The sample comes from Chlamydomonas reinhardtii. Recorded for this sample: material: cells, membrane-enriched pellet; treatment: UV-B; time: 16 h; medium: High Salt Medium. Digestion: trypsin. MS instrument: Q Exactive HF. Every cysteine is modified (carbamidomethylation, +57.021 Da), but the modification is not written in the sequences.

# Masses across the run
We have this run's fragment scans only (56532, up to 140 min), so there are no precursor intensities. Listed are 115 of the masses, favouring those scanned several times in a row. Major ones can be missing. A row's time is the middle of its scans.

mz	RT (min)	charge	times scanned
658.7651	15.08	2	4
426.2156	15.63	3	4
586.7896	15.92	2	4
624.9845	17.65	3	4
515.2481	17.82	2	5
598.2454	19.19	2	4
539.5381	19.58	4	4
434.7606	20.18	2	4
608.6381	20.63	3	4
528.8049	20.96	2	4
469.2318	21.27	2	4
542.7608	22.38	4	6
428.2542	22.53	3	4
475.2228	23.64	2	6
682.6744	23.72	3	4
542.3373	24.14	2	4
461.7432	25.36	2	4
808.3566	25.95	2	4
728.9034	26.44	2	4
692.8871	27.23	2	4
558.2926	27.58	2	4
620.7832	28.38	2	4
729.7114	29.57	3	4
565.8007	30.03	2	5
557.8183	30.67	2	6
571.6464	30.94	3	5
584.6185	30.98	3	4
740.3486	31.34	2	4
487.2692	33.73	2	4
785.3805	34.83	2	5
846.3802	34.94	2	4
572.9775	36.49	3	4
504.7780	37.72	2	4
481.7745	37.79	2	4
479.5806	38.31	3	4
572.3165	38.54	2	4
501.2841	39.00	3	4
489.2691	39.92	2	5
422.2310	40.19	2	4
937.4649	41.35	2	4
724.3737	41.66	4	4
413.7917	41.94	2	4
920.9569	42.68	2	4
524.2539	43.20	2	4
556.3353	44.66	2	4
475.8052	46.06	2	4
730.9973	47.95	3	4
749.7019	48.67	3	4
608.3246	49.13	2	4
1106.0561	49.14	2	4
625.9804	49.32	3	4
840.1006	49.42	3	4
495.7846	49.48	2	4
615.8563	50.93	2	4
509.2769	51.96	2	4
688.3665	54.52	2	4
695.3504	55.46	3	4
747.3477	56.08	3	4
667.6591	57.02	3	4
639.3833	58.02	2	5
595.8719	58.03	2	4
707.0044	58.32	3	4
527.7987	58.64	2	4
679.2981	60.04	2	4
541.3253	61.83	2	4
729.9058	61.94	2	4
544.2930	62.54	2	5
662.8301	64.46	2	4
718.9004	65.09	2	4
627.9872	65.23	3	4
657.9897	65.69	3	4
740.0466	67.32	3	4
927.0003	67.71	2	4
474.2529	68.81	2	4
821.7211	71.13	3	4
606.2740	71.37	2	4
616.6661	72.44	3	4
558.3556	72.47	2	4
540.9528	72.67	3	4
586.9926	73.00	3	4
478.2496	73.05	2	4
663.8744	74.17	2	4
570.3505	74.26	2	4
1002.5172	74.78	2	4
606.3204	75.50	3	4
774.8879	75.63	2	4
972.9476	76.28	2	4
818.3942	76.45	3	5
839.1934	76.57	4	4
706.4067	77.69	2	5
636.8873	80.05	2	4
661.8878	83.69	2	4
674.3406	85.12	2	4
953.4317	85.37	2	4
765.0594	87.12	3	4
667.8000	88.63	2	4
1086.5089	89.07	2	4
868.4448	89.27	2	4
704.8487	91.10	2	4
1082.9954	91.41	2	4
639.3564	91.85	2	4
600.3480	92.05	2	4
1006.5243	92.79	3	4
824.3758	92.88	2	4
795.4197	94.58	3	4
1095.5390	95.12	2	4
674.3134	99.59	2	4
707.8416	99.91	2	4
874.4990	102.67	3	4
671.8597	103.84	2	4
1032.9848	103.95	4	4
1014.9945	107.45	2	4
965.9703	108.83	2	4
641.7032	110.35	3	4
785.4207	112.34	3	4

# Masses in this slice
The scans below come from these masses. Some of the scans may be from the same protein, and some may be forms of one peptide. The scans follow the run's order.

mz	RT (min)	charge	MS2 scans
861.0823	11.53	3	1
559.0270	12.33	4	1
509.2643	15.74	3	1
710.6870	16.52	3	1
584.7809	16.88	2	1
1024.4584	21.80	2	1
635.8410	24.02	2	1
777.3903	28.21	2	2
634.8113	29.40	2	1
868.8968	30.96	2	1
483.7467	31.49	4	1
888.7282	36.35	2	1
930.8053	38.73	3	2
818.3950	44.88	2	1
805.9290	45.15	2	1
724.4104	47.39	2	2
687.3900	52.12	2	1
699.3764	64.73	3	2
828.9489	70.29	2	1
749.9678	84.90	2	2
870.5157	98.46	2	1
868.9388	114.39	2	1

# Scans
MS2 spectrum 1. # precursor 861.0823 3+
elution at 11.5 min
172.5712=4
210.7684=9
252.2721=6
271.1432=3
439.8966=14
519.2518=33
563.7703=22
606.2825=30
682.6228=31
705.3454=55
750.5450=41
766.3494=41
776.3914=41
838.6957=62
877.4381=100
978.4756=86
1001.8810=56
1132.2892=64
First choice: TTRPQPDTAGTTTSTSTTAVSSQER 0.90
Protein: RAP domain-containing protein (CHLRE_15g638050v5, A0A2K3CWT5)
Annotated peaks: y8 877.44, y9 978.48, y6 705.35, y7 776.39, y4 519.25, y5 606.28, b11^2+ 563.77

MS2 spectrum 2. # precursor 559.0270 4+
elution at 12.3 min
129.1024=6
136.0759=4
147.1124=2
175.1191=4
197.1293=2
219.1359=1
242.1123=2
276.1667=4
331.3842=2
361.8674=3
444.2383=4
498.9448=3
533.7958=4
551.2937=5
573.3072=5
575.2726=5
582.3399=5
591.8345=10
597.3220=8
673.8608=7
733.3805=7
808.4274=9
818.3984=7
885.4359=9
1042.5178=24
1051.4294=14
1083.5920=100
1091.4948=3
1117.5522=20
First choice: KGEEGGEGGSYVPVTQRPETR 0.90
Protein: Intron-binding protein aquarius (CHLRE_06g300750v5, A0A2K3DR41)
Annotated peaks: y9 1083.59, b11 1051.43, y10^2+ 591.83, int(PVTQR) 582.34, y1 175.12, Imm-Y 136.08, y7^2+ 444.24, y2 276.17, y9^3+ 361.87, int(VP) 197.13, b5-H2O^2+ 242.11

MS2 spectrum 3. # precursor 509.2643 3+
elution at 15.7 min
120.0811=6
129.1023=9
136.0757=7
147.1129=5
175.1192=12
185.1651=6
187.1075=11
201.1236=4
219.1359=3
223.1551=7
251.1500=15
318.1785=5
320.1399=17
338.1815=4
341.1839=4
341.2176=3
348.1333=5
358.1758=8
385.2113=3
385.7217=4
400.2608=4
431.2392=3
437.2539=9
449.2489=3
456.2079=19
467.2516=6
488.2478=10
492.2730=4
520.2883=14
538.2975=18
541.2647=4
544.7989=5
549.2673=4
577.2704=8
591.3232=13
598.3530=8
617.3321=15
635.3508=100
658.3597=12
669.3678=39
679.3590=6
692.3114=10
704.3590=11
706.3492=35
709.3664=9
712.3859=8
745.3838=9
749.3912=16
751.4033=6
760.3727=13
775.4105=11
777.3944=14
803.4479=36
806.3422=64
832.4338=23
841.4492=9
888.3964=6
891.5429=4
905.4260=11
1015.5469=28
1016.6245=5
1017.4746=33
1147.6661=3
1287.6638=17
First choice: HLPTAADANPTVYR 0.99
Protein: 60S ribosomal protein L18a (CHLRE_01g047750v5, A8HN50)
Annotated peaks: y5 635.35, b7 706.35, int(PTAAD) 456.21, y4 538.30, y6 749.39, y5-H2O 617.33, b2 251.15, b5 520.29, b8 777.39, b6 591.32, y1 175.12, y3 437.25, a2 223.16, Imm-Y 136.08, y5^2+ 318.18, y2 338.18, int(PTAA) 341.18, b4-H2O 431.24, b4 449.25

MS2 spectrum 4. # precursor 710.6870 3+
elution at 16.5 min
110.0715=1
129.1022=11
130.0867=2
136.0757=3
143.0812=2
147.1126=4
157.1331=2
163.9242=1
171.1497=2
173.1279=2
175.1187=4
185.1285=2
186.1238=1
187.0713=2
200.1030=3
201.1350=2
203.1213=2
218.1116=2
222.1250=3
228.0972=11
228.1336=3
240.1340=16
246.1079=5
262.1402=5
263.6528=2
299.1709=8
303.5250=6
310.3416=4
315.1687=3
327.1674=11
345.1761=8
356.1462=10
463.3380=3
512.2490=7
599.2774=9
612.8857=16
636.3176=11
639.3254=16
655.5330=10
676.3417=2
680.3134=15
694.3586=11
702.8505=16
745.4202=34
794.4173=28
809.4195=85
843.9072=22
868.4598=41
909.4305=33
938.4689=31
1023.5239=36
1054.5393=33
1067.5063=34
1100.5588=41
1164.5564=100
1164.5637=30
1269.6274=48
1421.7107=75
First choice: SGTVVMGTQSQSVHEQLVDK 0.90
Protein: Eukaryotic translation initiation factor 3 subunit E (CHLRE_12g498100v5, A8JGK5)
Annotated peaks: y11 1269.63, y7 868.46, y9 1054.54, y15^2+ 843.91, b4-H2O 327.17, y1-H2O 129.10, b3-H2O 228.10, b4 345.18, b3 246.11, y2 262.14, y1 147.11, a3 218.11, y1-NH3 130.09, Imm-H 110.07

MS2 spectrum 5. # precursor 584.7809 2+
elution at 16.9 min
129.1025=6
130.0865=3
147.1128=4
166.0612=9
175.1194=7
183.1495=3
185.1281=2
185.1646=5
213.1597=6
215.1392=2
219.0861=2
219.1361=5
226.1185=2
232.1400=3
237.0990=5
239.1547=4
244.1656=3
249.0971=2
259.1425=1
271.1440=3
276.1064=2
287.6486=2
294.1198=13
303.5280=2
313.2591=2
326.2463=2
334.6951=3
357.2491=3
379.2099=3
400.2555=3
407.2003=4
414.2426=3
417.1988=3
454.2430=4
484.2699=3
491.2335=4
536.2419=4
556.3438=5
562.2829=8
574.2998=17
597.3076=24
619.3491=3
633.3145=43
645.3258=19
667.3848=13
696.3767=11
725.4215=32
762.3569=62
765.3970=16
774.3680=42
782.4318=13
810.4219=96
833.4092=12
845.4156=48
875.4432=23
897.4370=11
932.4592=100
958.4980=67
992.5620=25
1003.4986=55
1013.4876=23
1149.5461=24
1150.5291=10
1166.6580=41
First choice: [+27.9949]-HAGLEAAVCGR 0.90
Protein: RAP domain-containing protein (CHLRE_15g638050v5, A0A2K3CWT5)
Annotated peaks: y9 932.46, y7 762.36, y10 1003.50, y6 633.31, y8 875.44, b3 294.12, b1 166.06, y5 562.28, y1 175.12, b2 237.10, b5 536.24, b4 407.20, y4 491.23, a4 379.21, y2 232.14, b3-H2O 276.11, b2-H2O 219.09

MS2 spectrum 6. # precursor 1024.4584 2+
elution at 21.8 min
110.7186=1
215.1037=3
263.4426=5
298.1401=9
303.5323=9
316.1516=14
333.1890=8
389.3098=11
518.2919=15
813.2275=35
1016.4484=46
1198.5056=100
First choice: DVTLNGSVSQM[+15.9949]YQEM[+15.9949]ASR 0.60
Protein: 60S ribosomal protein L18a (CHLRE_01g047750v5, A8HN50), if the peptide is right
Annotated peaks: b3 316.15, b3-H2O 298.14, y3 333.19, b2 215.10

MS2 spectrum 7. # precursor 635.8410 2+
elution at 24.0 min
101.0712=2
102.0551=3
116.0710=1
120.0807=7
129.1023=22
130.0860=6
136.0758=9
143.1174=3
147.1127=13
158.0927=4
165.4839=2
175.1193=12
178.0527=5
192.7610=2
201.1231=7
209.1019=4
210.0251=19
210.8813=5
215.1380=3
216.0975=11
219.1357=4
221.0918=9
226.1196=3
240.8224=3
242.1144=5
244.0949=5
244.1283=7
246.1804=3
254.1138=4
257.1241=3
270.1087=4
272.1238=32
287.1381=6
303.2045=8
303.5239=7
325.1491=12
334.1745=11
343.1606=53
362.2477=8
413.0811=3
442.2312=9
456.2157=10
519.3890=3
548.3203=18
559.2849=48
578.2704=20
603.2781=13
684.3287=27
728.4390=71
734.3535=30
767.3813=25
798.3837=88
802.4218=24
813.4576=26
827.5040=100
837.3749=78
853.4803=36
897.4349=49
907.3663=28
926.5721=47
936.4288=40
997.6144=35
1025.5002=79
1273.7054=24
First choice: [+27.9949]-VRGDLDNVAGVK 0.65
Protein: Uncharacterized protein (CHLRE_09g405050v5, A0A2K3DCJ3), if the peptide is right
Annotated peaks: b7 798.38, b10 1025.50, int(LDN) 343.16, b8 897.43, b6 684.33, y1-H2O 129.10, y1 147.11, b4 456.22, int(LDNV) 442.23, y3 303.20, y1-NH3 130.09, y2 246.18

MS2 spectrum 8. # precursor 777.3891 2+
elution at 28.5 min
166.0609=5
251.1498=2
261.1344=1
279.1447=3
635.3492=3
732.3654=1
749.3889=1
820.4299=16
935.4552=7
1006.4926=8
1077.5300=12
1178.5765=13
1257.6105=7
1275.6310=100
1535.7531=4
Compared with scan 3, the neutral mass is about 27.99 Da heavier. Shared peaks include scan 3's y5 and y6. Moved by the same mass: scan 3's b2 to 279.14.
First choice: [+27.9949]-HLPTAADANPTVYR 0.90
Protein: 60S ribosomal protein L18a (CHLRE_01g047750v5, A8HN50)
Annotated peaks: y12 1275.63, y7 820.43, y11 1178.58, y10 1077.53, y9 1006.49, y8 935.46, y12-H2O 1257.61, b1 166.06, y5 635.35, b2 279.14, a2 251.15, y6 749.39, b2-H2O 261.13, y6-NH3 732.37

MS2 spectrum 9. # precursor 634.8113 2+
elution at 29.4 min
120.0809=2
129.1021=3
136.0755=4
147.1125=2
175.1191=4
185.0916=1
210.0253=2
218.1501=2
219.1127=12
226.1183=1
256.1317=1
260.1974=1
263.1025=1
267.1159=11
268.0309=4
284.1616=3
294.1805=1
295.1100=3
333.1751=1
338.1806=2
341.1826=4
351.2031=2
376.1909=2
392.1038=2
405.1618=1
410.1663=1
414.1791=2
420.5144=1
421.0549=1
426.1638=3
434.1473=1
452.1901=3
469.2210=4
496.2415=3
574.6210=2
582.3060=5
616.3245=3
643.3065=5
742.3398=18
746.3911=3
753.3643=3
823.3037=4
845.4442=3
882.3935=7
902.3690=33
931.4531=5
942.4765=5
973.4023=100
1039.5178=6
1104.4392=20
First choice: DPQSVVFYDAK 0.90
Protein: Cytochrome c biogenesis protein CCS1, chloroplastic (CCS1, Q8GTZ9)
Annotated peaks: y9-NH3 1039.52, y5 643.31, Imm-Y 136.08, y4 496.24, y1-H2O 129.10, y1 147.11, Imm-F 120.08, y2 218.15, a2 185.09, y3 333.18, b4-H2O 410.17
Likely interfering peptide: YMACCLMYR/2 at m/z 634.26, with y1 175.12, b2 295.11, y2 338.18, y3 469.22, y4 582.31, y5 742.34, y6 902.37, y7 973.40, y8 1104.44

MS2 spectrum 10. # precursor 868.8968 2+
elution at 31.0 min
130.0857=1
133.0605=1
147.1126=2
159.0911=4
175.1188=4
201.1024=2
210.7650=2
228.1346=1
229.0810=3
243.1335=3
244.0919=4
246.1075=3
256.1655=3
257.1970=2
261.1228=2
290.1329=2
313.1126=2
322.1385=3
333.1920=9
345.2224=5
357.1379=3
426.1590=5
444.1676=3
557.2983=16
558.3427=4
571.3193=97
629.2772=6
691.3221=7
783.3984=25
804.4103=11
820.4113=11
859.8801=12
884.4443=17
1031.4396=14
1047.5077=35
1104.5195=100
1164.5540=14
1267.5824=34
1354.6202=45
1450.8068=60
First choice: [+42.0106]-ADQSETDKNIEMWK 0.90
Protein: Eukaryotic release factor 1 (CHLRE_13g587050v5, Q8VZZ5)
Annotated peaks: b9 1031.44, y9 1164.55, prec-H2O^2+ 859.88, y6 820.41, y2 333.19, b4-H2O 426.16, Imm-W 159.09, b4 444.17, b2 229.08, b3 357.14, y1 147.11, y1-NH3 130.09

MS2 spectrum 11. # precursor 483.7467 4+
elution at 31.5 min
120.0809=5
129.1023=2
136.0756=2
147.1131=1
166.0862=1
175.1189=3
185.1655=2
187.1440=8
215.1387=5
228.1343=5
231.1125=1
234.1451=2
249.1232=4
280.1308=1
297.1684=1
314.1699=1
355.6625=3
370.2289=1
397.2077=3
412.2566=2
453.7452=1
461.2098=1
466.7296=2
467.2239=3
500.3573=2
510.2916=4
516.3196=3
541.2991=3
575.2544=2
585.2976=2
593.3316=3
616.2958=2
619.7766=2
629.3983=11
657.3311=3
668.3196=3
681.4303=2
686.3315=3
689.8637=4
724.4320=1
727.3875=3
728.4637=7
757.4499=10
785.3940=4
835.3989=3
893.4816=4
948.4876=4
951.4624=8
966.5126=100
First choice: TLEFPIHHSNVM[+15.9949]LYSK 0.90
Protein: KOW domain-containing protein (CHLRE_16g652550v5, A8J9D9)
Annotated peaks: a2 187.14, b2 215.14, Imm-F 120.08, y4 510.29, y3 397.21, y5 657.33, y5-CH4SO 593.33, y10^2+ 616.30, y2 234.15, y1-H2O 129.10, Imm-Y 136.08, y1 147.11

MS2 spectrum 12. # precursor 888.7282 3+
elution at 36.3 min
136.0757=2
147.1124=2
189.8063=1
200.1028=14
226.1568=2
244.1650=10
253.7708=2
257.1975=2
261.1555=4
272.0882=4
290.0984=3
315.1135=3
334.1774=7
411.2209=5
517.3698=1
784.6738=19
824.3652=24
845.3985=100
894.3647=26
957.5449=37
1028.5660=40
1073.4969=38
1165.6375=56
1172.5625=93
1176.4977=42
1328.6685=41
First choice: no confident match

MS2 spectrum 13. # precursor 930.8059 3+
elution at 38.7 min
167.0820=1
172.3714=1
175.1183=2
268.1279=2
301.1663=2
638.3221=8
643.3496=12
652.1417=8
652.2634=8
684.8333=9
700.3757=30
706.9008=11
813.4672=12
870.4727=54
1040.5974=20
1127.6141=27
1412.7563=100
First choice: APRPTDAPSAIDDAPSTSGLGLGGGVASPR 0.90
Protein: Cytochrome c biogenesis protein CCS1, chloroplastic (CCS1, Q8GTZ9)
Annotated peaks: y16 1412.76, y10 870.47, y8 700.38, y13 1127.61, y12 1040.60, y7 643.35, y9 813.47, b6 638.32, y1 175.12

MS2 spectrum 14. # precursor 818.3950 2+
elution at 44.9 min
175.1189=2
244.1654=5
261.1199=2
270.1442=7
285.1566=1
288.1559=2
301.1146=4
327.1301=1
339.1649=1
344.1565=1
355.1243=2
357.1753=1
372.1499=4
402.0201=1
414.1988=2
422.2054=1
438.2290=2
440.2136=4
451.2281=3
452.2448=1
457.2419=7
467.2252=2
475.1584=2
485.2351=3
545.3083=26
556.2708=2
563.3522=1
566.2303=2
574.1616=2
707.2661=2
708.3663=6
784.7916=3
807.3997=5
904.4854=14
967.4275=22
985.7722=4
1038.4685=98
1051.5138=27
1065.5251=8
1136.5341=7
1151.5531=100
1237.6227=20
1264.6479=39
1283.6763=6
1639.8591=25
First choice: AN[+0.9840]GQIIACNEIFER 0.98
Protein: 60S ribosomal protein L18a (CHLRE_01g047750v5, A8HN50)
Annotated peaks: y9 1151.55, y8 1038.47, y10 1264.65, y7 967.43, a5 457.24, y6 807.40, int(N[+0.9840]GQ) 301.11, b4 372.15, b5 485.24, y3 451.23, y1 175.12, int(N[+0.9840]GQI) 414.20, b5-H2O 467.23, b4-NH3 355.12, int(ACNE) 475.16, int(NEI) 357.18, a4 344.16, int(NEI-H2O) 339.16

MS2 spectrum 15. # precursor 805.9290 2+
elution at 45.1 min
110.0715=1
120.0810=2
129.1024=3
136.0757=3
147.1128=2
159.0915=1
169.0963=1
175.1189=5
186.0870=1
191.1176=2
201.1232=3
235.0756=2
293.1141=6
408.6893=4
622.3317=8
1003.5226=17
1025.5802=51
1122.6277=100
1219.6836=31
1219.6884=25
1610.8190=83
First choice: YEVPPPGAAAAALANAK 0.90
Protein: Intron-binding protein aquarius (CHLRE_06g300750v5, A0A2K3DR41)
Annotated peaks: y13 1122.63, y12 1025.58, y14 1219.68, b2 293.11, Imm-Y 136.08, y2-NH3 201.12, y1-H2O 129.10, y1 147.11, int(AN) 186.09

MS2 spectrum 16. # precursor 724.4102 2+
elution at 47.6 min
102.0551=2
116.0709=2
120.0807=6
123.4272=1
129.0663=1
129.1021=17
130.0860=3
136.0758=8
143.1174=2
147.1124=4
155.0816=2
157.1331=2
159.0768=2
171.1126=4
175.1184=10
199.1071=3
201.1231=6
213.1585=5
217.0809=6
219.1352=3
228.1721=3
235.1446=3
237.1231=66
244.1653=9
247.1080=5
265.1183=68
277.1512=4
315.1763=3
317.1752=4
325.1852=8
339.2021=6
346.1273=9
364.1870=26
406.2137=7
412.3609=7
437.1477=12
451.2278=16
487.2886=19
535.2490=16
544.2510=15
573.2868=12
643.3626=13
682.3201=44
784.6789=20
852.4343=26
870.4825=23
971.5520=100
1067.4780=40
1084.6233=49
First choice: TYVLANTVVGSVKP 0.90
Protein: Eukaryotic translation initiation factor 3 subunit E (CHLRE_12g498100v5, A8JGK5)
Annotated peaks: y10 971.55, b2 265.12, a2 237.12, b3 364.19, y5 487.29, y2 244.17, Imm-Y 136.08, int(TV) 201.12, int(VL) 213.16, b2-H2O 247.11, int(VK) 228.17, y1 116.07

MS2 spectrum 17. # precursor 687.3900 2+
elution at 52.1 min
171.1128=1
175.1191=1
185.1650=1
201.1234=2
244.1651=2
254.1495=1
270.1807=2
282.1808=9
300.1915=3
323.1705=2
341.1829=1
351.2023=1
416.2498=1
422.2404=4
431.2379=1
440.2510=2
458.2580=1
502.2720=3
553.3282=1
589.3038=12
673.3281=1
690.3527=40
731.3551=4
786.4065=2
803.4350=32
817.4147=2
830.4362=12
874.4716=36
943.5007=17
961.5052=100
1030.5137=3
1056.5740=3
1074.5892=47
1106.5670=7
First choice: LSVLSAITSAQQR 0.99
Protein: Eukaryotic release factor 1 (CHLRE_13g587050v5, Q8VZZ5)
Annotated peaks: y9 961.51, y10 1074.59, y6 690.35, y8 874.47, y7 803.44, y9-H2O 943.50, y5 589.30, b3-H2O 282.18, b3 300.19, y10-H2O 1056.57, y4 502.27, b2 201.12, y7-NH3 786.41, y1 175.12, y6-NH3 673.33, b6-H2O 553.33, y3 431.24
Likely interfering peptide: GLVYLVDEATAPK/2 at m/z 688.38, with b2 171.11, y2 244.17, b3 270.18, y4 416.25, y7 731.36, y10 1106.57

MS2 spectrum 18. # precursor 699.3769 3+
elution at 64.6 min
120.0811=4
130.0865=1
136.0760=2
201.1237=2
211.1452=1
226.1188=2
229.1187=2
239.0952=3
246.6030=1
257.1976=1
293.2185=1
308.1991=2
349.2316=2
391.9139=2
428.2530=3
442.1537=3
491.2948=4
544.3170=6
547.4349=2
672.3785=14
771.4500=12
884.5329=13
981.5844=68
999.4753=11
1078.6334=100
First choice: EVIDNQTFAPPLVQLQQR 0.90
Protein: Eukaryotic translation initiation factor 3 subunit E (CHLRE_12g498100v5, A8JGK5)
Annotated peaks: y9 1078.63, y8 981.58, y5 672.38, y7 884.53, y6 771.45, y4 544.32, Imm-F 120.08, y8^2+ 491.29, int(PPL) 308.20, b2 229.12, a2 201.12, int(PL) 211.15

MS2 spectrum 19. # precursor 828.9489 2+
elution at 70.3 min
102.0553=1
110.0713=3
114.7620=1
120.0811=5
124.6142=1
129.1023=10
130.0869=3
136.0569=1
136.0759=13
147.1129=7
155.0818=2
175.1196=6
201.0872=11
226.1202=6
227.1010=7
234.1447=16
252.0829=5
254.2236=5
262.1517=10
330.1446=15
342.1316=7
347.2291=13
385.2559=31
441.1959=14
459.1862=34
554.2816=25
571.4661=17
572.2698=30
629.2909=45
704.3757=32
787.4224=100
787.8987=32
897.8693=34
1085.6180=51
First choice: [-17.0265]-QFAELGLKPEDVISK 0.99
Protein: Protein TIC 40, chloroplastic (CHLRE_12g508000v5, A0A2K3D2S0)
Annotated peaks: y7 787.42, y10 1085.62, b6 629.29, b4 459.19, b5 572.27, int(PEDVI) 554.28, y2 234.14, b3 330.14, int(PEDV) 441.20, y3 347.23, int(AE) 201.09, y1-H2O 129.10, y1 147.11, int(PED) 342.13, int(PE) 227.10, Imm-F 120.08, y1-NH3 130.09, Imm-E 102.06

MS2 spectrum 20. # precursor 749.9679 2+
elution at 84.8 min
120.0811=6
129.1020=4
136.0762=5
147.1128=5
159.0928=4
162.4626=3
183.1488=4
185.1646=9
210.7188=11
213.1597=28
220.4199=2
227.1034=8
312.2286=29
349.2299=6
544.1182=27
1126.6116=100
First choice: LVVVPTVTVLTVMK 0.60
Protein: Uncharacterized protein (CHLRE_09g405050v5, A0A2K3DCJ3), if the peptide is right
Annotated peaks: b3 312.23, b2 213.16, a2 185.16, y1 147.11, y1-H2O 129.10

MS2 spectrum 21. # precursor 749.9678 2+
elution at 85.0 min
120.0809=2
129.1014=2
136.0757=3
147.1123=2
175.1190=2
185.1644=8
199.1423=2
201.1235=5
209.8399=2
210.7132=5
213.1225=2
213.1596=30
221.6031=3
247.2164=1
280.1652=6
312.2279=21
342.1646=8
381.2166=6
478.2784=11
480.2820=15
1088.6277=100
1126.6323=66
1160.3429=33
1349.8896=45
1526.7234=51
First choice: LVVVPTVTVLTVMK 0.90
Protein: Uncharacterized protein (CHLRE_09g405050v5, A0A2K3DCJ3)
Annotated peaks: y10 1088.63, b2 213.16, b3 312.23, a2 185.16, y1 147.11, y1-H2O 129.10

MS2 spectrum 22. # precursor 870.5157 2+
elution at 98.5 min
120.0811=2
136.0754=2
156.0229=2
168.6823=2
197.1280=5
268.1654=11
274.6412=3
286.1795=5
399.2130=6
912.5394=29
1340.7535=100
First choice: ITALPAFLPTLANLQR isolated at M+1 0.60
Protein: Disease resistance R13L4/SHOC-2-like LRR domain-containing protein (CHLRE_12g503600v5, A0A2K3D326), if the peptide is right
Annotated peaks: y12 1340.75, y8 912.54, b3-H2O 268.17, b2-H2O 197.13, b3 286.18, Imm-F 120.08

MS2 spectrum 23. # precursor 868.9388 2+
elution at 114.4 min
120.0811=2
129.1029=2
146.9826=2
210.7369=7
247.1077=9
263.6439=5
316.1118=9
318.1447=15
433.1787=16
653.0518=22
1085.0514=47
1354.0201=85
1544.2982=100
First choice: [+27.9949]-AFADEIGIPFLETSAK 0.40
Protein: GTP-binding protein YPTC1 (YPTC1, Q39571), if the peptide is right
Annotated peaks: b4 433.18, b3 318.14, b2 247.11, y1-H2O 129.10, Imm-F 120.08

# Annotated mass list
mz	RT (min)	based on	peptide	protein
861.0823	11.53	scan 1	TTRPQPDTAGTTTSTSTTAVSSQER	RAP domain-containing protein (A0A2K3CWT5)
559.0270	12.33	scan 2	KGEEGGEGGSYVPVTQRPETR	Intron-binding protein aquarius (A0A2K3DR41)
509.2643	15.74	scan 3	HLPTAADANPTVYR	60S ribosomal protein L18a (A8HN50)
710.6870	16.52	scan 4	SGTVVMGTQSQSVHEQLVDK	Eukaryotic translation initiation factor 3 subunit E (A8JGK5)
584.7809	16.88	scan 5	[+27.9949]-HAGLEAAVCGR	RAP domain-containing protein (A0A2K3CWT5)
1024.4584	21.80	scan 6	DVTLNGSVSQM[+15.9949]YQEM[+15.9949]ASR (uncertain)	60S ribosomal protein L18a (A8HN50), if the peptide is right
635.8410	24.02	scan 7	[+27.9949]-VRGDLDNVAGVK (uncertain)	Uncharacterized protein (A0A2K3DCJ3), if the peptide is right
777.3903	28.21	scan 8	[+27.9949]-HLPTAADANPTVYR	60S ribosomal protein L18a (A8HN50)
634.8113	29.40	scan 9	DPQSVVFYDAK	CCS1
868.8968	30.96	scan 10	[+42.0106]-ADQSETDKNIEMWK	Eukaryotic release factor 1 (Q8VZZ5)
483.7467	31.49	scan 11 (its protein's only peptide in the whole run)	TLEFPIHHSNVM[+15.9949]LYSK	KOW domain-containing protein (A8J9D9) (rests on one peptide)
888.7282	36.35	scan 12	unknown	-
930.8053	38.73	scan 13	APRPTDAPSAIDDAPSTSGLGLGGGVASPR	CCS1
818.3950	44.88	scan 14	AN[+0.9840]GQIIACNEIFER	60S ribosomal protein L18a (A8HN50)
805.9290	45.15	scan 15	YEVPPPGAAAAALANAK	Intron-binding protein aquarius (A0A2K3DR41)
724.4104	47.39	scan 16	TYVLANTVVGSVKP	Eukaryotic translation initiation factor 3 subunit E (A8JGK5)
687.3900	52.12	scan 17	LSVLSAITSAQQR	Eukaryotic release factor 1 (Q8VZZ5)
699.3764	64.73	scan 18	EVIDNQTFAPPLVQLQQR	Eukaryotic translation initiation factor 3 subunit E (A8JGK5)
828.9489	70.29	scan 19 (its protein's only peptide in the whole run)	[-17.0265]-QFAELGLKPEDVISK	Protein TIC 40, chloroplastic (A0A2K3D2S0) (rests on one peptide)
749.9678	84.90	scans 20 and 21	LVVVPTVTVLTVMK	Uncharacterized protein (A0A2K3DCJ3)
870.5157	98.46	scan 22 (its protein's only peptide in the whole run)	ITALPAFLPTLANLQR isolated at M+1 (uncertain)	Disease resistance R13L4/SHOC-2-like LRR domain-containing protein (A0A2K3D326), if the peptide is right (rests on one peptide)
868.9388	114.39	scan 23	[+27.9949]-AFADEIGIPFLETSAK (only a guess)	YPTC1, if the peptide is right

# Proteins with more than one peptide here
- Scans 1 and 5: 2 peptides of RAP domain-containing protein (CHLRE_15g638050v5, A0A2K3CWT5). These scans cover residues 615-625 and 873-897 of its 962 residues.
- Scans 2 and 15: 2 peptides of Intron-binding protein aquarius (CHLRE_06g300750v5, A0A2K3DR41). These scans cover residues 318-338 and 416-432 of its 1844 residues.
- Scans 3, 8 and 14: 2 peptides of 60S ribosomal protein L18a (CHLRE_01g047750v5, A8HN50). These scans cover residues 18-31 and 59-72 of its 182 residues. Scan 6 may belong here too.
- Scans 4, 16 and 18: 3 peptides of Eukaryotic translation initiation factor 3 subunit E (CHLRE_12g498100v5, A8JGK5). These scans cover residues 197-214, 388-407 and 415-428 of its 428 residues.
- Scans 9 and 13: 2 peptides of Cytochrome c biogenesis protein CCS1, chloroplastic (CCS1, Q8GTZ9). These scans cover residues 71-100 and 479-489 of its 613 residues.
- Scans 10 and 17: 2 peptides of Eukaryotic release factor 1 (CHLRE_13g587050v5, Q8VZZ5). These scans cover residues 2-15 and 68-80 of its 438 residues.